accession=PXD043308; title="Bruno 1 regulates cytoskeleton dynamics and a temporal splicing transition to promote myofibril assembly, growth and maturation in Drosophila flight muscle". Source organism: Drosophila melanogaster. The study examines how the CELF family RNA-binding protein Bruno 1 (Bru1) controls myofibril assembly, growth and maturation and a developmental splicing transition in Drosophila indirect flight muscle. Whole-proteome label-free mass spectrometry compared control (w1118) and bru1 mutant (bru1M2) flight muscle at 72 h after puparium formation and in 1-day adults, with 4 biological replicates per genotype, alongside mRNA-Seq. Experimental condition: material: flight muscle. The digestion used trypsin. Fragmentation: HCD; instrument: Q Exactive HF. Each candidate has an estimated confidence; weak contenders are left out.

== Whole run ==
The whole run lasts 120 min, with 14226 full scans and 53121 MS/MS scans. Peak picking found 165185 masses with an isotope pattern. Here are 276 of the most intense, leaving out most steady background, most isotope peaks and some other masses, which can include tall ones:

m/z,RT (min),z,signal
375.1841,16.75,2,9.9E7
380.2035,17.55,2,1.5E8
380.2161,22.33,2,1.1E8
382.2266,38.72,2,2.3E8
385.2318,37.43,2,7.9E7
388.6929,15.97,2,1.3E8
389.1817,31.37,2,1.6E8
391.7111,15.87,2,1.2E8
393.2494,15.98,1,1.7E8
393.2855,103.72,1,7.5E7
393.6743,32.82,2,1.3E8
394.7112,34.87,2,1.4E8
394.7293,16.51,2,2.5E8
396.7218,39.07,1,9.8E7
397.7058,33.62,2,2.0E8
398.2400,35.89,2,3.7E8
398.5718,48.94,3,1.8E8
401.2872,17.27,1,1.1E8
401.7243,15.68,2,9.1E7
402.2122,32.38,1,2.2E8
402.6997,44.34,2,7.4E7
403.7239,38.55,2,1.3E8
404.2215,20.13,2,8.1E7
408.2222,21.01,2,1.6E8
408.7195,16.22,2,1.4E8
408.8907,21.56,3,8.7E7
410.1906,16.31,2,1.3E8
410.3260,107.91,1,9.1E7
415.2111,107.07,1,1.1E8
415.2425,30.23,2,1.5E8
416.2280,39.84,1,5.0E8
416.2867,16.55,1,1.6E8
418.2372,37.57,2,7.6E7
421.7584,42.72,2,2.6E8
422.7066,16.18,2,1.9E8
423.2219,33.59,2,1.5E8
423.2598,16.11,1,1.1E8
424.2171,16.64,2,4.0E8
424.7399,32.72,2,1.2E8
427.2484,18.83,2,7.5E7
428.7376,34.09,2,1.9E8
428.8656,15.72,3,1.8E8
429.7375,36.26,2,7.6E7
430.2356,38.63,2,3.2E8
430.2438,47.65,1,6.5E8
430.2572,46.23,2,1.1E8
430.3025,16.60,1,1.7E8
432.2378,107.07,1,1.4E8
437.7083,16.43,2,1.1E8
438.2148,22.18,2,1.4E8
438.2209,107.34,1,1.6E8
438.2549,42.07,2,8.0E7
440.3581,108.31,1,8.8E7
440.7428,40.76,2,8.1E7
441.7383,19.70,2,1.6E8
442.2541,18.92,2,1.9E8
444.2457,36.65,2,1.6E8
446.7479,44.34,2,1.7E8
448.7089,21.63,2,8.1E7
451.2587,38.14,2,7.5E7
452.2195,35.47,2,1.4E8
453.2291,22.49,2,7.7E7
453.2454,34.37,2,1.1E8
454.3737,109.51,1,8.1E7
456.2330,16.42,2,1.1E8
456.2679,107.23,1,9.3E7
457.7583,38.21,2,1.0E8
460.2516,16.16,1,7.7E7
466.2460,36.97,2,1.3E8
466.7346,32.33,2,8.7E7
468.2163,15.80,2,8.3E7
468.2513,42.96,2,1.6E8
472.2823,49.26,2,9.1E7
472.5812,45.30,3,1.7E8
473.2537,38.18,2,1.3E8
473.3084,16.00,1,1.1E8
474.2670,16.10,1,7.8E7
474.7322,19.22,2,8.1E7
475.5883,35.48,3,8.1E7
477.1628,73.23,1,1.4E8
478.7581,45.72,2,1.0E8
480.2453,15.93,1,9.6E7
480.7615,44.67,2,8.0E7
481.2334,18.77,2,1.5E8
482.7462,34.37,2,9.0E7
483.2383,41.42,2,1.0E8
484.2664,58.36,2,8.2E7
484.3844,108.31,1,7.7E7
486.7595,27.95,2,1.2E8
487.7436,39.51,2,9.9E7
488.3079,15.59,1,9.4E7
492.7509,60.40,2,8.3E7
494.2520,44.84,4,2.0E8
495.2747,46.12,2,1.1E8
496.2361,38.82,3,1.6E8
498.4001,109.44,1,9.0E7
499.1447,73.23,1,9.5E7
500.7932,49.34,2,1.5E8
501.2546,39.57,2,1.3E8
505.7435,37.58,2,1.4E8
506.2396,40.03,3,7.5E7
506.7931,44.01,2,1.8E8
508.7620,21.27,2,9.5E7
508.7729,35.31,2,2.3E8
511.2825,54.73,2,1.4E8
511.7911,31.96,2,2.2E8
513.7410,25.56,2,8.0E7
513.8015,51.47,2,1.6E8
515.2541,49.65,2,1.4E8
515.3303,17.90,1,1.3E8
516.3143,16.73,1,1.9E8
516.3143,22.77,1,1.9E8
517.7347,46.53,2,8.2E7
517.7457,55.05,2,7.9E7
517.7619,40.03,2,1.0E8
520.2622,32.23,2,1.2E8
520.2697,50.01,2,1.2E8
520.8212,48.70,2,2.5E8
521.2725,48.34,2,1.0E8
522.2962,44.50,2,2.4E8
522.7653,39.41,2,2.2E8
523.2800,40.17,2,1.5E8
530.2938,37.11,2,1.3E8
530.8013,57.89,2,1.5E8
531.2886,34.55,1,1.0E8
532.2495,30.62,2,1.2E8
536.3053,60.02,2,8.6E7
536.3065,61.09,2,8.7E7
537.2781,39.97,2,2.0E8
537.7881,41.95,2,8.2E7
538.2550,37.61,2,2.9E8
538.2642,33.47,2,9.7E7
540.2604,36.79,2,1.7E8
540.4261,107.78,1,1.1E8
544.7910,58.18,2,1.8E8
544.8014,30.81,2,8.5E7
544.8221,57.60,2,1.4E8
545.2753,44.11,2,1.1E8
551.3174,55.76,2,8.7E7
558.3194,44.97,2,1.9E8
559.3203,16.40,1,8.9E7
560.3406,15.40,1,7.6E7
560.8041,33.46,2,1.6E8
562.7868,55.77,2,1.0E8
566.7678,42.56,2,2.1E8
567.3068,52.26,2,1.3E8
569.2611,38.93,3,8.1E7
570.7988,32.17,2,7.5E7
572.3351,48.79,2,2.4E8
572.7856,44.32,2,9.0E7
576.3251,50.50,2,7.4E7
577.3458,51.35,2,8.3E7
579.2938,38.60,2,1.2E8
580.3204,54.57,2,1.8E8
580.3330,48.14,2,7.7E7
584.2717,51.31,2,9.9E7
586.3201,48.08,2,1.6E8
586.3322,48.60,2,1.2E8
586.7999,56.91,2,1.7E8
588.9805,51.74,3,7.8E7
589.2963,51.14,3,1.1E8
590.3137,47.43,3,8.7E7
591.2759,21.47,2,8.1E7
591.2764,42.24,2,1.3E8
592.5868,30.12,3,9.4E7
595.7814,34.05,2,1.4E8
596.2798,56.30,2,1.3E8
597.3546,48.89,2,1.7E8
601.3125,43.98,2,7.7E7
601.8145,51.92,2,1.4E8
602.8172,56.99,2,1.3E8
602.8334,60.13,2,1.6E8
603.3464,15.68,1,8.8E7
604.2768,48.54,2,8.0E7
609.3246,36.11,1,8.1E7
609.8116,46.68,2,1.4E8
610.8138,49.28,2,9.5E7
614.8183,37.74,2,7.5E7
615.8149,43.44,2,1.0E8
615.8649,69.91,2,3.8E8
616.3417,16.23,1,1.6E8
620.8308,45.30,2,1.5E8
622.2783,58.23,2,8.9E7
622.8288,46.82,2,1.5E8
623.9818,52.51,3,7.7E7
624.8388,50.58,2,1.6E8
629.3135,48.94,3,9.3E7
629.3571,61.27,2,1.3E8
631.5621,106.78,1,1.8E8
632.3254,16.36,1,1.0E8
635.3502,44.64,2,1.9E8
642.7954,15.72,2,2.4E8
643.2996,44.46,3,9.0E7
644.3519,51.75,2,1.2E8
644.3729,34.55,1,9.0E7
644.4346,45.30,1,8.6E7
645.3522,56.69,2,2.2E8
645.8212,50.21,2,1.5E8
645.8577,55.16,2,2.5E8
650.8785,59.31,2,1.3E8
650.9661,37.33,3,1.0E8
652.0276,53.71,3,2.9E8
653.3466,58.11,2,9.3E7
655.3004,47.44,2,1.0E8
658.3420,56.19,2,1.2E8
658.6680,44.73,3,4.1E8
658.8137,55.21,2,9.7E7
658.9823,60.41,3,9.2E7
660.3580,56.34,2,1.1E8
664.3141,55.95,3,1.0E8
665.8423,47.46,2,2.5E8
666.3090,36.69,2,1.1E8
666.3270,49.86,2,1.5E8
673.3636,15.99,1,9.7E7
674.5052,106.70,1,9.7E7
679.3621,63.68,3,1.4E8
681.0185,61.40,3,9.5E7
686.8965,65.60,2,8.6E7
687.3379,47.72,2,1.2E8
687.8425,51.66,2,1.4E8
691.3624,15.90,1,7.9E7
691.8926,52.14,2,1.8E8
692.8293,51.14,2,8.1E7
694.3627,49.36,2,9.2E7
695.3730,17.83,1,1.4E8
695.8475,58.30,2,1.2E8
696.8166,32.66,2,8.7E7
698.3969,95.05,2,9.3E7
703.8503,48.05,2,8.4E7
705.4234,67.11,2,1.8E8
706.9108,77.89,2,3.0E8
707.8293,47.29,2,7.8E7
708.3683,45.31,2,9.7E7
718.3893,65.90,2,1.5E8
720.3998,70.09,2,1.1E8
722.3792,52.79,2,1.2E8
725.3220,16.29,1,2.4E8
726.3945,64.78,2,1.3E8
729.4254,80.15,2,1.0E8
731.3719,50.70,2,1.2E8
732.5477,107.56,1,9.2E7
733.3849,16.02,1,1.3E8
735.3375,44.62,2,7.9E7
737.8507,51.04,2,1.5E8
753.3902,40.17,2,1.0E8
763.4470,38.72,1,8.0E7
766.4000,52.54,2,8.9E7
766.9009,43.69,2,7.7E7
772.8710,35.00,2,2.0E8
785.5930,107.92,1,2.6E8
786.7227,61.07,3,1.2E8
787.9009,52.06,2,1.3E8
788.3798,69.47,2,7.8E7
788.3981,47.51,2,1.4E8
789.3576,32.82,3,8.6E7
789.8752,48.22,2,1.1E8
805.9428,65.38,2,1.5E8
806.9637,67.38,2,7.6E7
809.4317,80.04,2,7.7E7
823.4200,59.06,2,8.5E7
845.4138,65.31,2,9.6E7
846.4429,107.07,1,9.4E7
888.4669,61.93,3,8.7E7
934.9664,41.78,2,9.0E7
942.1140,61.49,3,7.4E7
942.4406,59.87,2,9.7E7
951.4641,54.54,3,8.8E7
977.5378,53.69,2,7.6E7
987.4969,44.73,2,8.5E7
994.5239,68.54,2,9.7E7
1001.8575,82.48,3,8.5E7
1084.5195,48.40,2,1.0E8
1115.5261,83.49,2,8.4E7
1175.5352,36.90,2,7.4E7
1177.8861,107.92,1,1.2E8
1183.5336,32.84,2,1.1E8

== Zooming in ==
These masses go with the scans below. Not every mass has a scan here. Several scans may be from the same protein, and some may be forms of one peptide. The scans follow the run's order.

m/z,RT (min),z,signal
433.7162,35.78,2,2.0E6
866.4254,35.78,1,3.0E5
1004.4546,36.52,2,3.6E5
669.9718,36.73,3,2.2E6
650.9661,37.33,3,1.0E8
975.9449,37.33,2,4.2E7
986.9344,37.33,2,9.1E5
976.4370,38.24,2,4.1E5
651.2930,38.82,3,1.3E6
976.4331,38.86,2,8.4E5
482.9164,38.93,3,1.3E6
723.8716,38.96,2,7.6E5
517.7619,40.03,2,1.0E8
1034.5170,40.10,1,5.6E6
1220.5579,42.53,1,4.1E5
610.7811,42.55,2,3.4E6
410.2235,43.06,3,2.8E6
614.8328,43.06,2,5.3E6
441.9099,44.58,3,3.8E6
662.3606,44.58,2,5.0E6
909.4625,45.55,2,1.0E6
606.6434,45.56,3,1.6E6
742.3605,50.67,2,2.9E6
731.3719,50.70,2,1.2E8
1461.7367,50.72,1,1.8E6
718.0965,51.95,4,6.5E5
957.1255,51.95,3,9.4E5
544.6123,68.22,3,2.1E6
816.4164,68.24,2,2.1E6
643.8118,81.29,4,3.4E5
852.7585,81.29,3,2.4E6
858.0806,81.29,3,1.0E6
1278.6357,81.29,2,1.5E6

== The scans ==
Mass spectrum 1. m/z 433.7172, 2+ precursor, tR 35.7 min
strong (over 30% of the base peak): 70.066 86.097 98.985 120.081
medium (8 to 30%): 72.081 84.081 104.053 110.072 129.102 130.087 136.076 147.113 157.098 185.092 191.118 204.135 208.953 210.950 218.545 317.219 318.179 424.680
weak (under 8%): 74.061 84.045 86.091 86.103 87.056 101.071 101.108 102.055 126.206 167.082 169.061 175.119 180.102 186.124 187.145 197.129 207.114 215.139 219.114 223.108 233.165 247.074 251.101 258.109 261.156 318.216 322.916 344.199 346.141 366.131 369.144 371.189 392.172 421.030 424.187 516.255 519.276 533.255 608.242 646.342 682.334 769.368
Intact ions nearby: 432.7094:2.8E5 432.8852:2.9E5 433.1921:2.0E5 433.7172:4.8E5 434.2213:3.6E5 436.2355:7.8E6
Labelled peaks: 147.113 -> y_1 +K, 204.135 -> y_2 +G, 317.219 -> y_3 +L, 519.276 -> y_5 +SD, 682.334 -> y_6 +Y, 769.368 -> y_7 +S, 185.092 -> b_2 +PS, 129.102 -> y_1-H2O, 130.087 -> y_1-NH3, 186.124 -> y_2-H2O, 167.082 -> b_2-H2O, 157.098 -> a_2, 223.108 -> SY-CO internal, 251.101 -> SY internal, 366.131 -> YSD internal, 70.066 -> imm(P), 84.081 -> imm(K-NH3), 86.097 -> imm(L/I), 101.108 -> imm(K), 136.076 -> imm(Y)
Candidate peptides: {"PSYSDLGK": 0.99}
Protein: Voltage-dependent anion-selective channel (porin, Q94920)

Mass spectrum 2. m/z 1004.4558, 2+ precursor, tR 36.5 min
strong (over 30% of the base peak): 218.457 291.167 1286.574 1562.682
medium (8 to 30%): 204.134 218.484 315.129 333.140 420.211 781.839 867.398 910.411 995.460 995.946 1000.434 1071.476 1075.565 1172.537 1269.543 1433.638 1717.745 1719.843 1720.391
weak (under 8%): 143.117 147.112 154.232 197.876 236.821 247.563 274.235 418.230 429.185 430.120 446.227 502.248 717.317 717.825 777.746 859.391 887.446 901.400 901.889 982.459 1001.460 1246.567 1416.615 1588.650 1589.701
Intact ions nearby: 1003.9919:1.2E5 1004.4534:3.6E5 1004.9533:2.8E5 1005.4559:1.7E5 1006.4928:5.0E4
Labelled peaks: 147.112 -> y_1 +K, 204.134 -> y_2 +G, 291.167 -> y_3 +S, 420.211 -> y_4 +E, 1000.434 -> y_9, 1071.476 -> y_10 +A, 1172.537 -> y_11 +T, 1286.574 -> y_12 +N, 1433.638 -> y_13 +F, 717.317 -> y_13++, 1562.682 -> y_14 +E, 781.839 -> y_14++, 910.411 -> y_17++ +SGI, 333.140 -> b_4, 446.227 -> b_5 +I, 1717.745 -> b_16, 1269.543 -> y_12-NH3, 1416.615 -> y_13-NH3, 901.400 -> y_17-H2O++, 901.889 -> y_17-NH3++, 315.129 -> b_4-H2O, 418.230 -> a_5, 995.460 -> p-H2O++, 995.946 -> p-NH3++, 717.825 -> y_13++ M+1
Candidate peptides: {"TSSGIEFNTAGH[Carbamidomethyl]SNQESGK": 0.65}
Protein: Voltage-dependent anion-selective channel (porin, Q94920), if the peptide is right

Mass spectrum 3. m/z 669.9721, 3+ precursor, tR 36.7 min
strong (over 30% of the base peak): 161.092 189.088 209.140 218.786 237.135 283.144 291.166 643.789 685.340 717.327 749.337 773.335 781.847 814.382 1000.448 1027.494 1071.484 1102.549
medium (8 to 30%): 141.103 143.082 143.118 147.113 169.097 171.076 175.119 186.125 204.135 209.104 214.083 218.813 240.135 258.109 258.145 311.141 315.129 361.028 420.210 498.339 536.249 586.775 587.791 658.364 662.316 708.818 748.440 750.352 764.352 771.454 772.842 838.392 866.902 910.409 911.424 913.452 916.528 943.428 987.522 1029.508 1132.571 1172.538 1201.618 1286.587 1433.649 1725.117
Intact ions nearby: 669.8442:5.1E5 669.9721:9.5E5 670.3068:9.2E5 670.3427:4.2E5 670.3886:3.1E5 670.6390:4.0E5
Labelled peaks: 147.113 -> y_1 +K, 204.135 -> y_2 +G, 291.166 -> y_3 +S, 420.210 -> y_4 +E, 662.316 -> y_6 +NQ, 749.337 -> y_7 +S, 943.428 -> y_8 +H[Carbamidomethyl], 1000.448 -> y_9 +G, 1071.484 -> y_10 +A, 536.249 -> y_10++, 1172.538 -> y_11 +T, 586.775 -> y_11++, 1286.587 -> y_12 +N, 643.789 -> y_12++, 1433.649 -> y_13 +F, 717.327 -> y_13++, 781.847 -> y_14++ +E, 838.392 -> y_15++ +I, 866.902 -> y_16++ +G, 910.409 -> y_17++ +S, 189.088 -> b_2 +TS, 186.125 -> y_2-H2O, 708.818 -> y_13-NH3++, 772.842 -> y_14-H2O++, 773.335 -> y_14-NH3++, 171.076 -> b_2-H2O, 258.109 -> b_3-H2O, 315.129 -> b_4-H2O, 161.092 -> a_2, 240.135 -> SGI-H2O internal, 258.145 -> SGI internal
Candidate peptides: {"TSSGIEFNTAGH[Carbamidomethyl]SNQESGK": 0.90}
Protein: Voltage-dependent anion-selective channel (porin, Q94920)

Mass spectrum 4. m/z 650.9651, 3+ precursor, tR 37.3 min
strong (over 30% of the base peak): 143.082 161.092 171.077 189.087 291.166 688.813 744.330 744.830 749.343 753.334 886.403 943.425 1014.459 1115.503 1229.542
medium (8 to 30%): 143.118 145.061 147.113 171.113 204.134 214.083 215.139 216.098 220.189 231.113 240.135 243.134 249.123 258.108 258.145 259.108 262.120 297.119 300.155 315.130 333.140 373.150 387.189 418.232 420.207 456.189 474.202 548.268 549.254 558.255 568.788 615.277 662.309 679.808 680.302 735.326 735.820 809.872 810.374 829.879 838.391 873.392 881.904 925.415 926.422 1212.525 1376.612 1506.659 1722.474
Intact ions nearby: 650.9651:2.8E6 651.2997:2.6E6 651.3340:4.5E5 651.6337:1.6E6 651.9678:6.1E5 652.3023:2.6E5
Against scan 3, this peptide measures about 57.02 Da lighter. The peaks in common include scan 3's b_2, y_1, y_2, y_3, y_4, y_6 and y_7. Shifted by that mass, divided by the ion's charge: scan 3's y_8 to 886.403, y_9 to 943.425, y_10 to 1014.459, y_11 to 1115.503, y_11++ to 558.255.
Labelled peaks: 147.113 -> y_1 +K, 204.134 -> y_2 +G, 291.166 -> y_3 +S, 420.207 -> y_4 +E, 548.268 -> y_5 +Q, 662.309 -> y_6 +N, 749.343 -> y_7 +S, 886.403 -> y_8 +H, 943.425 -> y_9 +G, 1014.459 -> y_10 +A, 1115.503 -> y_11 +T, 558.255 -> y_11++, 1229.542 -> y_12 +N, 615.277 -> y_12++, 1376.612 -> y_13 +F, 688.813 -> y_13++, 753.334 -> y_14++ +E, 809.872 -> y_15++ +I, 838.391 -> y_16++ +G, 881.904 -> y_17++ +S, 925.415 -> y_18++ +S, 189.087 -> b_2 +TS, 333.140 -> b_4 +SG, 549.254 -> y_11-H2O++, 1212.525 -> y_12-NH3, 679.808 -> y_13-H2O++, 680.302 -> y_13-NH3++, 744.330 -> y_14-H2O++, 829.879 -> y_16-NH3++, 873.392 -> y_17-NH3++, 171.077 -> b_2-H2O, 258.108 -> b_3-H2O, 315.130 -> b_4-H2O, 161.092 -> a_2, 143.118 -> GI-CO internal, 145.061 -> SG internal, 171.113 -> GI internal, 215.139 -> IE-CO internal, 216.098 -> NT internal, 240.135 -> SGI-H2O internal, 243.134 -> IE internal, 258.145 -> SGI internal, 262.120 -> FN internal, 300.155 -> GIE internal, 387.189 -> SGIE internal, 744.830 -> y_14-H2O++ M+1, 810.374 -> y_15++ M+1
Candidate peptides: {"TSSGIEFNTAGHSNQESGK": 0.99}
Protein: Voltage-dependent anion-selective channel (porin, Q94920)

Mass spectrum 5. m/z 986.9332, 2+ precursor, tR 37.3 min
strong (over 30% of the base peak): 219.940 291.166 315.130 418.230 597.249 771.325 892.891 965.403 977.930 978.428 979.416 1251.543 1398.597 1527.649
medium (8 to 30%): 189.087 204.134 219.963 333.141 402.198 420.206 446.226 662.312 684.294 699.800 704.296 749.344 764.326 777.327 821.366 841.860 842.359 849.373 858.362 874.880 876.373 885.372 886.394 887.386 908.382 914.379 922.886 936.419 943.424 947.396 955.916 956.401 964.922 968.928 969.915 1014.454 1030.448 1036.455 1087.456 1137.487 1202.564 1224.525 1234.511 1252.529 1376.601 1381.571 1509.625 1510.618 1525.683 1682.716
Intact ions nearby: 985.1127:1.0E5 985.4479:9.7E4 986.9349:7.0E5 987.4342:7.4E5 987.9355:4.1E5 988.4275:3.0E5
Compared with scan 4, the neutral mass is about 21.98 Da heavier. The peaks in common include that scan's y_3, y_4, y_6, y_7, y_8, y_9, y_10 and y_13. Shifted by that mass, divided by the ion's charge: that scan's y_14++ to 764.326, y_16++ to 849.373, y_17++ to 892.891, y_18++ to 936.419.
Labelled peaks: 204.134 -> y_2 +GK, 291.166 -> y_3 +S, 420.206 -> y_4 +E, 662.312 -> y_6 +NQ, 749.344 -> y_7 +S, 886.394 -> y_8 +H, 943.424 -> y_9 +G, 1014.454 -> y_10 +A, 1376.601 -> y_13 +FNT, 1527.649 -> y_14 +E[Cation:Na], 764.326 -> y_14++, 849.373 -> y_16++ +GI, 892.891 -> y_17++ +S, 936.419 -> y_18++ +S, 189.087 -> b_2 +TS, 333.141 -> b_4 +SG, 446.226 -> b_5 +I, 597.249 -> b_6 +E[Cation:Na], 858.362 -> b_8 +FN, 1030.448 -> b_10 +TA, 1087.456 -> b_11 +G, 1224.525 -> b_12 +H, 777.327 -> b_15++ +SNQ, 1682.716 -> b_16 +E, 841.860 -> b_16++, 885.372 -> b_17++ +S, 402.198 -> y_4-H2O, 1509.625 -> y_14-H2O, 1510.618 -> y_14-NH3, 315.130 -> b_4-H2O, 704.296 -> b_14-H2O++, 876.373 -> b_17-H2O++, 418.230 -> a_5, 977.930 -> p-H2O++, 978.428 -> p-NH3++, 842.359 -> b_16++ M+1
Candidate peptides: {"TSSGIEFNTAGHSNQESGK and a sodium ion in place of a proton (+21.982 Da), position not fixed by the fragments": 0.90}
Protein: Voltage-dependent anion-selective channel (porin, Q94920)

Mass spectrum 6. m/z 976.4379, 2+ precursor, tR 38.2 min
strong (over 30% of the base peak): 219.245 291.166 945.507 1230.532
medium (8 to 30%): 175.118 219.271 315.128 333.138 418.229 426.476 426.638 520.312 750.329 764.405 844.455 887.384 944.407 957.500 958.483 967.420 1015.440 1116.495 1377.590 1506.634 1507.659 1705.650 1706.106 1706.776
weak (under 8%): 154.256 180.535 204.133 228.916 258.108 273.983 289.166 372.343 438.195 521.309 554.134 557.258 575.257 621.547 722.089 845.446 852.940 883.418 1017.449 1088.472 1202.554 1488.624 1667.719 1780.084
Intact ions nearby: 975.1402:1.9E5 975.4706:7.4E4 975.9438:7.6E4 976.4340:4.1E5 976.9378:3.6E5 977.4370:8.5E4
Labelled peaks: 204.133 -> y_2 +GK, 291.166 -> y_3 +S, 750.329 -> y_7, 887.384 -> y_8 +H, 944.407 -> y_9 +G, 1015.440 -> y_10 +A, 1116.495 -> y_11 +T, 1230.532 -> y_12 +N, 1377.590 -> y_13 +F, 1506.634 -> y_14 +E, 333.138 -> b_4, 575.257 -> b_6 +IE, 1202.554 -> b_12, 1488.624 -> y_14-H2O, 258.108 -> b_3-H2O, 315.128 -> b_4-H2O, 557.258 -> b_6-H2O, 967.420 -> p-H2O++
Candidate peptides: {"TSSGIEFNTAGHSNQ[Deamidated]ESGK": 0.50, "TSSGIEFNTAGHSN[Deamidated]QESGK": 0.45}
The peaks do not settle the modification site.
Protein: Voltage-dependent anion-selective channel (porin, Q94920)

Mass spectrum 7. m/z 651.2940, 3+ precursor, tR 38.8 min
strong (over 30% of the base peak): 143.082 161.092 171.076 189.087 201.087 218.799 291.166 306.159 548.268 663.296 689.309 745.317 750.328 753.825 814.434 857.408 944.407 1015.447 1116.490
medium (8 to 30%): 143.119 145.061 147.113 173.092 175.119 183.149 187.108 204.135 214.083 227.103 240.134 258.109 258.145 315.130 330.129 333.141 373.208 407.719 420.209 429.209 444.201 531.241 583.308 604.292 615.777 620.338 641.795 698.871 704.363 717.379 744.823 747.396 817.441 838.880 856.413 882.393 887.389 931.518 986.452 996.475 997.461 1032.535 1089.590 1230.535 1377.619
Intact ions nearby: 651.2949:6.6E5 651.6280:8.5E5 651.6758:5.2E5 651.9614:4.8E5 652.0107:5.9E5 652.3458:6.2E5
Against scan 4, this peptide measures about 0.99 Da heavier. Recurring here: scan 4's b_2, b_4, y_1, y_2, y_3, y_4 and y_5. Shifted by that mass: that scan's y_6 to 663.296, y_7 to 750.328, y_8 to 887.389, y_9 to 944.407, y_10 to 1015.447.
Labelled peaks: 147.113 -> y_1 +K, 204.135 -> y_2 +G, 291.166 -> y_3 +S, 420.209 -> y_4 +E, 548.268 -> y_5 +Q, 663.296 -> y_6 +N[Deamidated], 750.328 -> y_7 +S, 887.389 -> y_8 +H, 444.201 -> y_8++, 944.407 -> y_9 +G, 1015.447 -> y_10 +A, 1116.490 -> y_11 +T, 1230.535 -> y_12 +N, 615.777 -> y_12++, 1377.619 -> y_13 +F, 689.309 -> y_13++, 753.825 -> y_14++ +E, 838.880 -> y_16++ +GI, 882.393 -> y_17++ +S, 189.087 -> b_2 +TS, 333.141 -> b_4 +SG, 187.108 -> y_2-NH3, 531.241 -> y_5-NH3, 744.823 -> y_14-H2O++, 745.317 -> y_14-NH3++, 171.076 -> b_2-H2O, 258.109 -> b_3-H2O, 315.130 -> b_4-H2O, 161.092 -> a_2, 145.061 -> SG internal, 173.092 -> TA internal, 240.134 -> SGI-H2O internal, 258.145 -> SGI internal
Candidate peptides: {"TSSGIEFNTAGHSN[Deamidated]QESGK": 0.95}
Protein: Voltage-dependent anion-selective channel (porin, Q94920)

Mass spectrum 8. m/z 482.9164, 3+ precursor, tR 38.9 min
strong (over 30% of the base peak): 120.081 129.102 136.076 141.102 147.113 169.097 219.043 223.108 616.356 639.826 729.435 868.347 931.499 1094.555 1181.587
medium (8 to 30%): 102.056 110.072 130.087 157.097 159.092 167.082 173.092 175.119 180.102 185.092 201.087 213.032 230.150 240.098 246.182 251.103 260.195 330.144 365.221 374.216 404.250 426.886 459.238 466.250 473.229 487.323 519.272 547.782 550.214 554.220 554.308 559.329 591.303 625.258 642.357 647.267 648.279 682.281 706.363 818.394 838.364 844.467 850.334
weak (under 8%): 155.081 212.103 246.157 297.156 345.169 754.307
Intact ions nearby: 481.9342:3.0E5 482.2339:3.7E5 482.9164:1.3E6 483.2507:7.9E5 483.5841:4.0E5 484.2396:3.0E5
Labelled peaks: 175.119 -> y_1 +R, 246.157 -> y_2 +A, 374.216 -> y_3 +Q, 559.329 -> y_4 +K[Carbamidomethyl], 616.356 -> y_5 +G, 729.435 -> y_6 +L, 365.221 -> y_6++, 844.467 -> y_7 +D, 931.499 -> y_8 +S, 466.250 -> y_8++, 1094.555 -> y_9 +Y, 547.782 -> y_9++, 1181.587 -> y_10 +S, 591.303 -> y_10++, 639.826 -> y_11++ +P, 426.886 -> y_11+++, 459.238 -> y_12+++ +P, 169.097 -> b_2 +AP, 141.102 -> a_2, 157.097 -> PS-CO internal, 167.082 -> PS-H2O internal, 185.092 -> PS internal, 223.108 -> SY-CO internal, 251.103 -> SY internal, 550.214 -> PSYSD internal, 647.267 -> PPSYSD internal, 136.076 -> imm(Y)
Candidate peptides: {"APPSYSDLGK[Carbamidomethyl]QAR": 0.90}
Protein: Voltage-dependent anion-selective channel (porin, Q94920)

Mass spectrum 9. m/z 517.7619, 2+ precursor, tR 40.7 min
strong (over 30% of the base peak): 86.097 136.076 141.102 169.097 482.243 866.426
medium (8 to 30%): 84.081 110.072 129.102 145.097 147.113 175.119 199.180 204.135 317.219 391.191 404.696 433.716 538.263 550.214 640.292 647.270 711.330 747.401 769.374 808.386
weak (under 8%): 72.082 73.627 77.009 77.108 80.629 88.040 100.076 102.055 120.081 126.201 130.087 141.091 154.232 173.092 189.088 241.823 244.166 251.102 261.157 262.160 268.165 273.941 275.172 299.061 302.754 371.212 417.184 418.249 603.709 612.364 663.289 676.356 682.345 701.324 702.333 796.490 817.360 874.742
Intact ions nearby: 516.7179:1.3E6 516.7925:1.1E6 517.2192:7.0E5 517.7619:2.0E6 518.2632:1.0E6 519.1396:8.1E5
Compared with scan 1, the neutral mass is about 168.09 Da heavier. The peaks in common include scan 1's y_1, y_2, y_3, y_6 and y_7.
Labelled peaks: 147.113 -> y_1 +K, 204.135 -> y_2 +G, 317.219 -> y_3 +L, 682.345 -> y_6 +YSD, 769.374 -> y_7 +S, 866.426 -> y_8 +P, 433.716 -> y_8++, 482.243 -> y_9++ +P, 169.097 -> b_2 +AP, 129.102 -> y_1-H2O, 130.087 -> y_1-NH3, 141.102 -> a_2, 251.102 -> SY internal, 550.214 -> PSYSD internal, 647.270 -> PPSYSD internal, 84.081 -> imm(K-NH3), 86.097 -> imm(L/I), 88.040 -> imm(D), 136.076 -> imm(Y)
Candidate peptides: {"APPSYSDLGK": 0.99}
Protein: Voltage-dependent anion-selective channel (porin, Q94920)

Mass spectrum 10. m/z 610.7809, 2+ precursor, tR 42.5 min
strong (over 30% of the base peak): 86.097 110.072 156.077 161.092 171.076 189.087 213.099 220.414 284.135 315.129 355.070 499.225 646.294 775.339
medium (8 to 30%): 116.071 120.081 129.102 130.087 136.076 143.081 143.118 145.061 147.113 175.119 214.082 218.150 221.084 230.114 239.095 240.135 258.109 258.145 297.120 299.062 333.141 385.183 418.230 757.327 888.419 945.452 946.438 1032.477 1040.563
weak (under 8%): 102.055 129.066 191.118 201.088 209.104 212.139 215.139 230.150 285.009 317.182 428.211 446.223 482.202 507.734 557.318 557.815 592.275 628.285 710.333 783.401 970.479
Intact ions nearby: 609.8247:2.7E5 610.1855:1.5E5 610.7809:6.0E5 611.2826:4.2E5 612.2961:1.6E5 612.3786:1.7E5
Compared with scan 4, this peptide measures about 730.33 Da lighter. The peaks in common include scan 4's b_2 and b_4. Shifted by that mass: that scan's y_8 to 156.077 (y_1 here), y_9 to 213.099 (y_2 here), y_10 to 284.135 (y_3 here), y_11 to 385.183 (y_4 here), y_12 to 499.225 (y_5 here).
Labelled peaks: 156.077 -> y_1 +H, 213.099 -> y_2 +G, 284.135 -> y_3 +A, 385.183 -> y_4 +T, 499.225 -> y_5 +N, 646.294 -> y_6 +F, 775.339 -> y_7 +E, 888.419 -> y_8 +I, 1032.477 -> y_10 +SG, 189.087 -> b_2 +TS, 333.141 -> b_4 +SG, 446.223 -> b_5 +I, 482.202 -> y_5-NH3, 628.285 -> y_6-H2O, 757.327 -> y_7-H2O, 507.734 -> y_10-H2O++, 171.076 -> b_2-H2O, 258.109 -> b_3-H2O, 315.129 -> b_4-H2O, 428.211 -> b_5-H2O, 161.092 -> a_2, 418.230 -> a_5, 129.066 -> AG internal, 145.061 -> SG internal, 230.114 -> TAG internal, 240.135 -> SGI-H2O internal, 258.145 -> SGI internal, 86.097 -> imm(L/I), 102.055 -> imm(E), 110.072 -> imm(H), 120.081 -> imm(F)
Candidate peptides: {"TSSGIEFNTAGH": 0.99}
Protein: Voltage-dependent anion-selective channel (porin, Q94920)

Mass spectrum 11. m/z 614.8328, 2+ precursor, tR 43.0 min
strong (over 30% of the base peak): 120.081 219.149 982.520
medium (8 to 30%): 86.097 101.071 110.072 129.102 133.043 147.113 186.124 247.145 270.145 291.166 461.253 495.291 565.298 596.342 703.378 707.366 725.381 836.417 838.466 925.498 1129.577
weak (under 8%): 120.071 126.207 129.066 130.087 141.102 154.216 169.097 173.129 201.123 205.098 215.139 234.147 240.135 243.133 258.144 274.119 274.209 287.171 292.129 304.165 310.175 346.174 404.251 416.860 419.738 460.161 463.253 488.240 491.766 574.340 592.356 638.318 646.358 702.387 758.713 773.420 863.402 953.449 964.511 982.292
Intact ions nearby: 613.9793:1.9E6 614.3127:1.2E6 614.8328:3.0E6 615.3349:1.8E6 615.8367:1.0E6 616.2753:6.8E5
Labelled peaks: 147.113 -> y_1 +K, 310.175 -> y_2 +Y, 495.291 -> y_3 +K[Carbamidomethyl], 596.342 -> y_4 +T, 725.381 -> y_5 +E, 838.466 -> y_6 +L, 419.738 -> y_6++, 925.498 -> y_7 +S, 463.253 -> y_7++, 982.520 -> y_8 +G, 491.766 -> y_8++, 1129.577 -> y_9 +F, 565.298 -> y_9++, 247.145 -> b_2 +VF, 304.165 -> b_3 +G, 129.102 -> y_1-H2O, 130.087 -> y_1-NH3, 707.366 -> y_5-H2O, 964.511 -> y_8-H2O, 219.149 -> a_2, 173.129 -> SL-CO internal, 201.123 -> SL internal, 205.098 -> FG internal, 215.139 -> LE-CO internal, 240.135 -> GSL-H2O internal, 243.133 -> LE internal, 258.144 -> GSL internal, 274.119 -> FGS-H2O internal, 287.171 -> TK[Carbamidomethyl] internal, 292.129 -> FGS internal, 86.097 -> imm(L/I), 120.081 -> imm(F)
Candidate peptides: {"VFGSLETK[Carbamidomethyl]YK": 0.90}
Protein: Voltage-dependent anion-selective channel (porin, Q94920)

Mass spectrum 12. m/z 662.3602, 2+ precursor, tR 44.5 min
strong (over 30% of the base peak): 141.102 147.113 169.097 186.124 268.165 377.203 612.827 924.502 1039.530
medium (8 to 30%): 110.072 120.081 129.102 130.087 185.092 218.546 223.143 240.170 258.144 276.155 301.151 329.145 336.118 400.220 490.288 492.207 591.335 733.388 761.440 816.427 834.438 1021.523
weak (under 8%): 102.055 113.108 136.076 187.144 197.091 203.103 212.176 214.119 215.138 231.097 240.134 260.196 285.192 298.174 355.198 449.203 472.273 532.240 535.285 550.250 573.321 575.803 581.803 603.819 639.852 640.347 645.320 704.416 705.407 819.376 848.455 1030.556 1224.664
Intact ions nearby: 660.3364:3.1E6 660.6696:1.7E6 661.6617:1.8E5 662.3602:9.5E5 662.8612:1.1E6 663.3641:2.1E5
Labelled peaks: 147.113 -> y_1 +K, 276.155 -> y_2 +E, 377.203 -> y_3 +T, 490.288 -> y_4 +L, 591.335 -> y_5 +T, 704.416 -> y_6 +L, 761.440 -> y_7 +G, 924.502 -> y_8 +Y, 1039.530 -> y_9 +D, 612.827 -> y_10++ +K[Carbamidomethyl], 285.192 -> b_2 +VK[Carbamidomethyl], 400.220 -> b_3 +D, 733.388 -> b_6 +YGL, 834.438 -> b_7 +T, 129.102 -> y_1-H2O, 130.087 -> y_1-NH3, 258.144 -> y_2-H2O, 472.273 -> y_4-H2O, 573.321 -> y_5-H2O, 1021.523 -> y_9-H2O, 603.819 -> y_10-H2O++, 268.165 -> b_2-NH3, 816.427 -> b_7-H2O, 1030.556 -> b_9-H2O, 187.144 -> LT-CO internal, 203.103 -> TE-CO internal, 215.138 -> LT internal, 231.097 -> TE internal, 301.151 -> K[Carbamidomethyl]D internal, 336.118 -> DYG internal, 449.203 -> DYGL internal, 102.055 -> imm(E), 136.076 -> imm(Y)
Candidate peptides: {"VK[Carbamidomethyl]DYGLTLTEK": 0.90}
Protein: Voltage-dependent anion-selective channel (porin, Q94920)

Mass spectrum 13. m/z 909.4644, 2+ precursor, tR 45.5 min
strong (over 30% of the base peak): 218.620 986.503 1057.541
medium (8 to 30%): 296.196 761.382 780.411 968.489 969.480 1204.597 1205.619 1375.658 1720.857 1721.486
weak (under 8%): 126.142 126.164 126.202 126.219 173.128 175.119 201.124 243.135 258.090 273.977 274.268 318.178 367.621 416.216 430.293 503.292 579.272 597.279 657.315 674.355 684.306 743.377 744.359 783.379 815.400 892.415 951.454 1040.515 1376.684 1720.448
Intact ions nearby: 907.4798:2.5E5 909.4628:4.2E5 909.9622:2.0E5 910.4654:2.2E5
Labelled peaks: 318.178 -> y_3 +NGK, 503.292 -> y_4 +K[Carbamidomethyl], 674.355 -> y_6 +GN, 986.503 -> y_9 +PQS, 1204.597 -> y_11 +FA, 1375.658 -> y_13 +GN, 201.124 -> b_2 +LS, 761.382 -> b_7, 1057.541 -> b_10 +APQ, 968.489 -> y_9-H2O, 969.480 -> y_9-NH3, 296.196 -> b_3-H2O, 597.279 -> b_6-NH3, 743.377 -> b_7-H2O, 744.359 -> b_7-NH3, 815.400 -> b_8-NH3, 1040.515 -> b_10-NH3, 173.128 -> a_2, 243.135 -> LE internal
Candidate peptides: {"LSLEGNFAPQSGNK[Carbamidomethyl]NGK": 0.90}
Protein: Voltage-dependent anion-selective channel (porin, Q94920)

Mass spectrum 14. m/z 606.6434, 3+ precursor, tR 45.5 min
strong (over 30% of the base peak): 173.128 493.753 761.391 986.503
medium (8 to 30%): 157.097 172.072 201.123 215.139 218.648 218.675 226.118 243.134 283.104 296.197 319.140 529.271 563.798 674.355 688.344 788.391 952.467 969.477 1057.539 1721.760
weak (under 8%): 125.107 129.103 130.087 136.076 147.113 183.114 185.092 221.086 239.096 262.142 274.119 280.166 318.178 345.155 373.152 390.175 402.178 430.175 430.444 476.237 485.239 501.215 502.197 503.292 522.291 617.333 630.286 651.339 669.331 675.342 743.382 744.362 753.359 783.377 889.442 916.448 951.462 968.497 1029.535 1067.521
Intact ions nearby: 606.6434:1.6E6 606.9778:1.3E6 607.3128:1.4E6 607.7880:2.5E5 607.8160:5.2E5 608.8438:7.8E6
Same neutral mass as scan 13, in a different charge state and at about the same time. Recurring here: scan 13's b_2, b_7, b_10, y_3, y_4, y_6 and y_9.
Labelled peaks: 147.113 -> y_1 +K, 318.178 -> y_3 +NG, 503.292 -> y_4 +K[Carbamidomethyl], 617.333 -> y_5 +N, 674.355 -> y_6 +G, 889.442 -> y_8 +QS, 986.503 -> y_9 +P, 493.753 -> y_9++, 529.271 -> y_10++ +A, 688.344 -> y_13++ +GNF, 201.123 -> b_2 +LS, 761.391 -> b_7, 1057.539 -> b_10 +APQ, 129.103 -> y_1-H2O, 130.087 -> y_1-NH3, 968.497 -> y_9-H2O, 969.477 -> y_9-NH3, 485.239 -> y_9-NH3++, 183.114 -> b_2-H2O, 296.197 -> b_3-H2O, 743.382 -> b_7-H2O, 744.362 -> b_7-NH3, 173.128 -> a_2, 1029.535 -> a_10, 172.072 -> GN internal, 215.139 -> LE-CO internal, 226.118 -> PQ internal, 243.134 -> LE internal, 319.140 -> GNF internal, 390.175 -> GNFA internal, 669.331 -> PQSGNK[Carbamidomethyl] internal
Candidate peptides: {"LSLEGNFAPQSGNK[Carbamidomethyl]NGK": 0.90}
Protein: Voltage-dependent anion-selective channel (porin, Q94920)

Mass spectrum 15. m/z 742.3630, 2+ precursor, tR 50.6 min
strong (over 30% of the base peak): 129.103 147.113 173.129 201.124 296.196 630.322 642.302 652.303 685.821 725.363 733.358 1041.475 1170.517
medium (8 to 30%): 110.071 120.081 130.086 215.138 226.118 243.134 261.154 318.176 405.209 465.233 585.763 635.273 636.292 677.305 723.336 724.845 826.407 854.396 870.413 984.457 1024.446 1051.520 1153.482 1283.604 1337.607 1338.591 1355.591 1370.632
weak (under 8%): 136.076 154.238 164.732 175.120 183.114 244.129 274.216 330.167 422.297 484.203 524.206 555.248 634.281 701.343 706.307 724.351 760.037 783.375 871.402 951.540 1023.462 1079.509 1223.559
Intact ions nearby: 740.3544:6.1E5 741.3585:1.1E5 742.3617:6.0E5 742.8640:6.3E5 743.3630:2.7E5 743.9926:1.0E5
Labelled peaks: 147.113 -> y_1 +K, 261.154 -> y_2 +N, 318.176 -> y_3 +G, 405.209 -> y_4 +S, 630.322 -> y_6 +PQ, 1170.517 -> y_11, 585.763 -> y_11++, 1283.604 -> y_12 +L, 642.302 -> y_12++, 1370.632 -> y_13 +S, 685.821 -> y_13++, 201.124 -> b_2 +LS, 465.233 -> b_4 +LE[Cation:Na], 636.292 -> b_6 +GN, 783.375 -> b_7 +F, 854.396 -> b_8 +A, 1079.509 -> b_10 +PQ, 1223.559 -> b_12 +SG, 1337.607 -> b_13 +N, 129.103 -> y_1-H2O, 130.086 -> y_1-NH3, 244.129 -> y_2-NH3, 1153.482 -> y_11-NH3, 677.305 -> y_13-NH3++, 183.114 -> b_2-H2O, 296.196 -> b_3-H2O, 173.129 -> a_2, 826.407 -> a_8, 1051.520 -> a_10, 733.358 -> p-H2O++, 226.118 -> PQ internal, 120.081 -> imm(F)
Candidate peptides: {"LSLEGNFAPQSGNK with a sodium ion in place of a proton (+21.982 Da); the site is not settled": 0.90}
Protein: Voltage-dependent anion-selective channel (porin, Q94920)

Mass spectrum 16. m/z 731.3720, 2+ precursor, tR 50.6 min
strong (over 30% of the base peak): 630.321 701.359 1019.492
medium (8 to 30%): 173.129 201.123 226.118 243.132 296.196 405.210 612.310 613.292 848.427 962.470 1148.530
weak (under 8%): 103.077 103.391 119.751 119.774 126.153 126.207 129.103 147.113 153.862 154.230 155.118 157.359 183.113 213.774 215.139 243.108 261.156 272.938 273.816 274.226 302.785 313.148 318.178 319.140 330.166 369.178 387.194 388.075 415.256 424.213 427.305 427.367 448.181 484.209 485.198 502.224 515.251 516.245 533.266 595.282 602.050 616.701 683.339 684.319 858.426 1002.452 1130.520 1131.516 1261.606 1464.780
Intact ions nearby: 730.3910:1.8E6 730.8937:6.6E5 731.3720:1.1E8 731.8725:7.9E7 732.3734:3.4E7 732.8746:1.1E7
Compared with scan 15, the neutral mass is about 21.98 Da lighter. The peaks in common include scan 15's b_2, y_1, y_2, y_3, y_4 and y_6. Shifted by that mass: scan 15's y_11 to 1148.530.
Labelled peaks: 147.113 -> y_1 +K, 261.156 -> y_2 +N, 318.178 -> y_3 +G, 405.210 -> y_4 +S, 533.266 -> y_5 +Q, 630.321 -> y_6 +P, 701.359 -> y_7 +A, 848.427 -> y_8 +F, 962.470 -> y_9 +N, 1019.492 -> y_10 +G, 1148.530 -> y_11 +E, 201.123 -> b_2 +LS, 129.103 -> y_1-H2O, 516.245 -> y_5-NH3, 612.310 -> y_6-H2O, 613.292 -> y_6-NH3, 1130.520 -> y_11-H2O, 1131.516 -> y_11-NH3, 183.113 -> b_2-H2O, 296.196 -> b_3-H2O, 173.129 -> a_2, 215.139 -> LE-CO internal, 226.118 -> PQ internal, 243.132 -> LE internal, 319.140 -> GNF internal, 330.166 -> SLE internal, 448.181 -> EGNF internal
Candidate peptides: {"LSLEGNFAPQSGNK": 0.99}
Protein: Voltage-dependent anion-selective channel (porin, Q94920)

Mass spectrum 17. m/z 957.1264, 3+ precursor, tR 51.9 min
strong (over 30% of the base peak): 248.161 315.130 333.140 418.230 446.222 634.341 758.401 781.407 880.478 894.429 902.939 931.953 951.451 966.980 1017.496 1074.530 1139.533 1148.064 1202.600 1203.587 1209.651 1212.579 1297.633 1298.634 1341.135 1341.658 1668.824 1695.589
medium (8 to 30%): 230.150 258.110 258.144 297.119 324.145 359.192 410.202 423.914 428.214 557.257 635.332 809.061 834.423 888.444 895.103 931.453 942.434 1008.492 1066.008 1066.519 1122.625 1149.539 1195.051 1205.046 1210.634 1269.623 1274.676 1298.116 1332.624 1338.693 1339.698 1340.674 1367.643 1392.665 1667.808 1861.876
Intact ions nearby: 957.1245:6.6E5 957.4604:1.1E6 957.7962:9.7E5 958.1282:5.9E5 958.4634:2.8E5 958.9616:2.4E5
Compared with scan 3, the neutral mass is about 861.46 Da heavier. Moved by the same mass, divided by the ion's charge: scan 3's y_9 to 1861.876 (y_17 here), y_10++ to 966.980 (y_18++ here), y_11++ to 1017.496 (y_19++ here), y_12++ to 1074.530 (y_20++ here), y_13++ to 1148.064 (y_21++ here).
Labelled peaks: 248.161 -> y_2 +TK, 634.341 -> y_6, 781.407 -> y_7 +F, 880.478 -> y_8 +V, 1122.625 -> y_10 +GK[Carbamidomethyl], 1209.651 -> y_11 +S, 1338.693 -> y_12 +E, 1667.808 -> y_15 +SNQ, 834.423 -> y_15++, 902.939 -> y_16++ +H, 1861.876 -> y_17 +G, 931.453 -> y_17++, 966.980 -> y_18++ +A, 1017.496 -> y_19++ +T, 1074.530 -> y_20++ +N, 1148.064 -> y_21++ +F, 1212.579 -> y_22++ +E, 1297.633 -> y_24++ +GI, 1341.135 -> y_25++ +S, 333.140 -> b_4, 446.222 -> b_5 +I, 230.150 -> y_2-H2O, 359.192 -> y_3-H2O, 894.429 -> y_16-NH3++, 1008.492 -> y_19-H2O++, 1066.008 -> y_20-NH3++, 1139.533 -> y_21-NH3++, 1203.587 -> y_22-H2O++, 1332.624 -> y_25-NH3++, 258.110 -> b_3-H2O, 315.130 -> b_4-H2O, 428.214 -> b_5-H2O, 557.257 -> b_6-H2O, 418.230 -> a_5, 951.451 -> p-NH3+++, 258.144 -> SGI internal, 931.953 -> y_17++ M+1, 1668.824 -> y_15 M+1
Candidate peptides: {"TSSGIEFNTAGHSNQESGK[Carbamidomethyl]VFGSLETK": 0.75}
Protein: Voltage-dependent anion-selective channel (porin, Q94920), if the peptide is right

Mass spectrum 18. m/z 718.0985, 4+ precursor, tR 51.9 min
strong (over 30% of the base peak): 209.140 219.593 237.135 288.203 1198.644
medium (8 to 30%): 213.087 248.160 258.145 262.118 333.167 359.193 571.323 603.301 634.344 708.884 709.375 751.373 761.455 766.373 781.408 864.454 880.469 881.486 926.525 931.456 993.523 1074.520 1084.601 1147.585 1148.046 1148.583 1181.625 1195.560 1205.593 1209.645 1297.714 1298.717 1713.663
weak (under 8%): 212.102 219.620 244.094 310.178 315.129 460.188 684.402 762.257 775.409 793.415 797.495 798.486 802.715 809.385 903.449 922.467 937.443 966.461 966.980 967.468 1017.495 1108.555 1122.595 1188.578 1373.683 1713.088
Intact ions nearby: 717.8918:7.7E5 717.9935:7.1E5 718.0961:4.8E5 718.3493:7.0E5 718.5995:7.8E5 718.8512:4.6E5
Labelled peaks: 248.160 -> y_2 +TK, 634.344 -> y_6, 781.408 -> y_7 +F, 880.469 -> y_8 +V, 1122.595 -> y_10 +GK[Carbamidomethyl], 1209.645 -> y_11 +S, 931.456 -> y_17++, 966.980 -> y_18++ +A, 1017.495 -> y_19++ +T, 1074.520 -> y_20++ +N, 1148.046 -> y_21++ +F, 937.443 -> b_9, 359.193 -> y_3-H2O, 237.135 -> y_4-NH3++, 922.467 -> y_17-H2O++, 315.129 -> b_4-H2O, 258.145 -> SGI internal
Candidate peptides: {"TSSGIEFNTAGHSNQESGK[Carbamidomethyl]VFGSLETK": 0.40}
Protein: Voltage-dependent anion-selective channel (porin, Q94920), if the peptide is right

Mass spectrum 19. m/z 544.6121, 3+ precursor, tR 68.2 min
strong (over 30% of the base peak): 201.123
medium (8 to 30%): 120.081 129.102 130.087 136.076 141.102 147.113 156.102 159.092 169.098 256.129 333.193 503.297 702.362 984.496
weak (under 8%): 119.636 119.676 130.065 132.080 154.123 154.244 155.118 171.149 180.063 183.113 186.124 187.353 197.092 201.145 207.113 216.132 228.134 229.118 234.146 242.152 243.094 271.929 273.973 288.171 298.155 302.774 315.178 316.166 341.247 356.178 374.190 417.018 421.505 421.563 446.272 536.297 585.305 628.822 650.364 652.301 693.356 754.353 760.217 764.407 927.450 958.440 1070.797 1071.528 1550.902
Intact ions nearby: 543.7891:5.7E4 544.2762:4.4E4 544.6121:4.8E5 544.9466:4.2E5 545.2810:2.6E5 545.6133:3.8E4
Labelled peaks: 147.113 -> y_1 +K, 333.193 -> y_2 +W, 446.272 -> y_3 +L, 503.297 -> y_4 +G, 650.364 -> y_5 +F, 764.407 -> y_6 +N, 984.496 -> y_8 +GY, 585.305 -> y_9++ +K[Carbamidomethyl], 628.822 -> y_10++ +S, 702.362 -> y_11++ +F, 229.118 -> b_2 +DI, 129.102 -> y_1-H2O, 130.087 -> y_1-NH3, 315.178 -> y_2-H2O, 316.166 -> y_2-NH3, 374.190 -> y_6-NH3++, 693.356 -> y_11-H2O++, 201.123 -> a_2, 120.081 -> imm(F), 136.076 -> imm(Y), 159.092 -> imm(W)
Candidate peptides: {"DIFSK[Carbamidomethyl]GYNFGLWK": 0.75}
Protein: Voltage-dependent anion-selective channel (porin, Q94920), if the peptide is right

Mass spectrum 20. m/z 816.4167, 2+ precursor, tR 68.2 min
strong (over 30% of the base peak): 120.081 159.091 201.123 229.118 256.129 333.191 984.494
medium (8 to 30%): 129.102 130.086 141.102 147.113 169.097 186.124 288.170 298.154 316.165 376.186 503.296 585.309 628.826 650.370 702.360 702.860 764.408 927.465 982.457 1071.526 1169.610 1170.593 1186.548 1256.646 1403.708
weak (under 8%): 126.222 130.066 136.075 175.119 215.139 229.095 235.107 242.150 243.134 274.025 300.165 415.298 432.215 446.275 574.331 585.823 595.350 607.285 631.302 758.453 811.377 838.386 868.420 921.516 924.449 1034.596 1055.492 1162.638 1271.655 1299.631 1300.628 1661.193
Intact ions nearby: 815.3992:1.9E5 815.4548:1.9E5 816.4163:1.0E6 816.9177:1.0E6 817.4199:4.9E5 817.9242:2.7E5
Labelled peaks: 147.113 -> y_1 +K, 333.191 -> y_2 +W, 446.275 -> y_3 +L, 503.296 -> y_4 +G, 650.370 -> y_5 +F, 764.408 -> y_6 +N, 927.465 -> y_7 +Y, 984.494 -> y_8 +G, 1169.610 -> y_9 +K[Carbamidomethyl], 585.309 -> y_9++, 1256.646 -> y_10 +S, 628.826 -> y_10++, 1403.708 -> y_11 +F, 702.360 -> y_11++, 229.118 -> b_2 +DI, 376.186 -> b_3 +F, 868.420 -> b_7, 982.457 -> b_8 +N, 1186.548 -> b_10 +FG, 1299.631 -> b_11 +L, 129.102 -> y_1-H2O, 130.086 -> y_1-NH3, 316.165 -> y_2-NH3, 631.302 -> b_5-NH3, 201.123 -> a_2, 235.107 -> FS internal, 120.081 -> imm(F), 136.075 -> imm(Y), 159.091 -> imm(W), 702.860 -> y_11++ M+1
Candidate peptides: {"DIFSK[Carbamidomethyl]GYNFGLWK": 0.90}
Protein: Voltage-dependent anion-selective channel (porin, Q94920)

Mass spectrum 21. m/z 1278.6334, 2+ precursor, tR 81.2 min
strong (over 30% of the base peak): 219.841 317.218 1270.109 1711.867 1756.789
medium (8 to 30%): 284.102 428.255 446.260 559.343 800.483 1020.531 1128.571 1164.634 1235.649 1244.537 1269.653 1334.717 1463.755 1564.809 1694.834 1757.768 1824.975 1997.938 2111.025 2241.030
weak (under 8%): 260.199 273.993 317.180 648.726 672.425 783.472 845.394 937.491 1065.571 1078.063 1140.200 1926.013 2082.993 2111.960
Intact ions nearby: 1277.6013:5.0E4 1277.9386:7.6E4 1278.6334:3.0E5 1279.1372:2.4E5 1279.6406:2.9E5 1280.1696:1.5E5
Labelled peaks: 260.199 -> y_2 +LK, 317.218 -> y_3 +G, 446.260 -> y_4 +E, 559.343 -> y_5 +L, 672.425 -> y_6 +L, 800.483 -> y_7 +Q, 937.491 -> y_8 +D[Cation:Na], 1065.571 -> y_9 +Q, 1164.634 -> y_10 +V, 1235.649 -> y_11 +A, 1334.717 -> y_12 +V, 1463.755 -> y_13 +E, 1564.809 -> y_14 +T, 1711.867 -> y_15 +F, 1824.975 -> y_16 +L, 1926.013 -> y_17 +T, 1020.531 -> y_18++ +N, 1078.063 -> y_19++ +D, 1128.571 -> y_20++ +T, 845.394 -> b_7, 1756.789 -> b_15, 1997.938 -> b_17 +QL, 2111.025 -> b_18 +L, 428.255 -> y_4-H2O, 783.472 -> y_7-NH3, 1694.834 -> y_15-NH3, 284.102 -> b_2-NH3, 2082.993 -> a_18, 1269.653 -> p-H2O++, 1270.109 -> p-NH3++
Candidate peptides: {"WNTDNTLFTEVAVQDQLLEGLK plus a sodium ion in place of a proton (+21.982 Da), site not determined": 0.90}
Protein: Voltage-dependent anion-selective channel (porin, Q94920)

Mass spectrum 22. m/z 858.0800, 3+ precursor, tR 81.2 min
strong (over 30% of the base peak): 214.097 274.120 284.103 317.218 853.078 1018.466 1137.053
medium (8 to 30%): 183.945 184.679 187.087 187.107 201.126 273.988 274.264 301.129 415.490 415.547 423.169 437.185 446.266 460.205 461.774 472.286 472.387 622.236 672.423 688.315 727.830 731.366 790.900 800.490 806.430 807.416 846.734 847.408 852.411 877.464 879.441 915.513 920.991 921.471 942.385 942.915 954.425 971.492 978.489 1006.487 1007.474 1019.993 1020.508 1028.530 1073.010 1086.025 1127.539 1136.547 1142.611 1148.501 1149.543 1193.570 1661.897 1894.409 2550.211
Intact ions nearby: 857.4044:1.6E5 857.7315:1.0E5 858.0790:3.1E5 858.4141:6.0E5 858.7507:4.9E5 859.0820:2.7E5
Against scan 21, the neutral mass is about 15.97 Da heavier. The peaks in common include that scan's y_3, y_4, y_6 and y_7. Moved by the same mass, divided by the ion's charge: that scan's y_18++ to 1028.530, y_19++ to 1086.025, y_20++ to 1136.547.
Labelled peaks: 317.218 -> y_3 +GLK, 446.266 -> y_4 +E, 672.423 -> y_6 +LL, 800.490 -> y_7 +Q, 915.513 -> y_8 +D, 790.900 -> y_14++, 971.492 -> y_17++ +TLF, 1028.530 -> y_18++ +N, 1086.025 -> y_19++ +D, 1136.547 -> y_20++ +T, 1193.570 -> y_21++ +N, 301.129 -> b_2 +WN, 731.366 -> y_13-H2O++, 1019.993 -> y_18-NH3++, 1127.539 -> y_20-H2O++, 284.103 -> b_2-NH3, 852.411 -> p-NH3+++, 1137.053 -> y_20++ M+1
Candidate peptides: {"WNTDNTLFTEVAVQDQLLEGLK plus a calcium ion in place of two protons (+37.947 Da), site not determined": 0.90}
Protein: Voltage-dependent anion-selective channel (porin, Q94920)

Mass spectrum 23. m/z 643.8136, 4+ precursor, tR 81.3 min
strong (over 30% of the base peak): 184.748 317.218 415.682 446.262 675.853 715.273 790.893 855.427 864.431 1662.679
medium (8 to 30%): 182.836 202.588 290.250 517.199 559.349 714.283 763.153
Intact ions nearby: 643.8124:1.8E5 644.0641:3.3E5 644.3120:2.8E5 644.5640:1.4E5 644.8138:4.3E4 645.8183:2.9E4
Labelled peaks: 317.218 -> y_3 +GLK, 446.262 -> y_4 +E, 559.349 -> y_5 +L, 675.853 -> y_12++, 790.893 -> y_14++ +TE, 864.431 -> y_15++ +F, 517.199 -> b_4, 855.427 -> y_15-H2O++, 714.283 -> b_6-H2O, 715.273 -> b_6-NH3
Candidate peptides: {"WNTDNTLFTEVAVQDQLLEGLK and a potassium ion in place of a proton (+37.956 Da), position not fixed by the fragments": 0.40}
Protein: Voltage-dependent anion-selective channel (porin, Q94920), if the peptide is right

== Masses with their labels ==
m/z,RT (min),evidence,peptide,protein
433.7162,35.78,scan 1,PSYSDLGK,porin
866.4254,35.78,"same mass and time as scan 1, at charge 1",PSYSDLGK,porin
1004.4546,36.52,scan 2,TSSGIEFNTAGH[Carbamidomethyl]SNQESGK (uncertain),"porin, if the peptide is right"
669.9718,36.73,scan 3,TSSGIEFNTAGH[Carbamidomethyl]SNQESGK,porin
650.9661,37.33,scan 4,TSSGIEFNTAGHSNQESGK,porin
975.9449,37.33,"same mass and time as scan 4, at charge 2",TSSGIEFNTAGHSNQESGK,porin
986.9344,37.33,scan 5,"TSSGIEFNTAGHSNQESGK, carrying a sodium ion in place of a proton (+21.982 Da) at an undetermined site",porin
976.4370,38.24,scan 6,TSSGIEFNTAGHSNQ[Deamidated]ESGK (site uncertain),porin
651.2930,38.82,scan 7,TSSGIEFNTAGHSN[Deamidated]QESGK,porin
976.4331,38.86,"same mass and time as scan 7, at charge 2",TSSGIEFNTAGHSN[Deamidated]QESGK,porin
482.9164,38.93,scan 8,APPSYSDLGK[Carbamidomethyl]QAR,porin
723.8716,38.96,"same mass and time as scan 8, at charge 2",APPSYSDLGK[Carbamidomethyl]QAR,porin
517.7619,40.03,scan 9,APPSYSDLGK,porin
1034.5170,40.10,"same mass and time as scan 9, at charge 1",APPSYSDLGK,porin
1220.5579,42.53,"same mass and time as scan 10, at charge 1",TSSGIEFNTAGH,porin
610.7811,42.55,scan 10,TSSGIEFNTAGH,porin
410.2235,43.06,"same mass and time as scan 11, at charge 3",VFGSLETK[Carbamidomethyl]YK,porin
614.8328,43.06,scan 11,VFGSLETK[Carbamidomethyl]YK,porin
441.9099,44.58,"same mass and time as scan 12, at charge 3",VK[Carbamidomethyl]DYGLTLTEK,porin
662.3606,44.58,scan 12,VK[Carbamidomethyl]DYGLTLTEK,porin
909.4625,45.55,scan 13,LSLEGNFAPQSGNK[Carbamidomethyl]NGK,porin
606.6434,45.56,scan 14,LSLEGNFAPQSGNK[Carbamidomethyl]NGK,porin
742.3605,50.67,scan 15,"LSLEGNFAPQSGNK and a sodium ion in place of a proton (+21.982 Da), position not fixed by the fragments",porin
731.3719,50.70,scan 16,LSLEGNFAPQSGNK,porin
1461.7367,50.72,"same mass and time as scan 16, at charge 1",LSLEGNFAPQSGNK,porin
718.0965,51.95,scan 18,TSSGIEFNTAGHSNQESGK[Carbamidomethyl]VFGSLETK (only a guess),"porin, if the peptide is right"
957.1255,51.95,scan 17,TSSGIEFNTAGHSNQESGK[Carbamidomethyl]VFGSLETK (uncertain),"porin, if the peptide is right"
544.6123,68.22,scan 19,DIFSK[Carbamidomethyl]GYNFGLWK (uncertain),"porin, if the peptide is right"
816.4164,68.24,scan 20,DIFSK[Carbamidomethyl]GYNFGLWK,porin
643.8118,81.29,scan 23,WNTDNTLFTEVAVQDQLLEGLK with a potassium ion in place of a proton (+37.956 Da); the site is not settled (only a guess),"porin, if the peptide is right"
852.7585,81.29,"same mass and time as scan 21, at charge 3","WNTDNTLFTEVAVQDQLLEGLK plus a sodium ion in place of a proton (+21.982 Da), site not determined",porin
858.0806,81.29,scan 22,WNTDNTLFTEVAVQDQLLEGLK with a calcium ion in place of two protons (+37.947 Da) (unlocalised),porin
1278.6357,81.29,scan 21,"WNTDNTLFTEVAVQDQLLEGLK and a sodium ion in place of a proton (+21.982 Da), position not fixed by the fragments",porin

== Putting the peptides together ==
- Scans 1, 3, 4, 5, 6, 7, 8, 9, 10, 11, 12, 13, 14, 15, 16, 20, 21 and 22: 11 peptides of Voltage-dependent anion-selective channel (porin, Q94920). These scans cover residues 2-27 and 34-112 of its 282 residues. Scans 2, 17, 18, 19 and 23 may belong here too.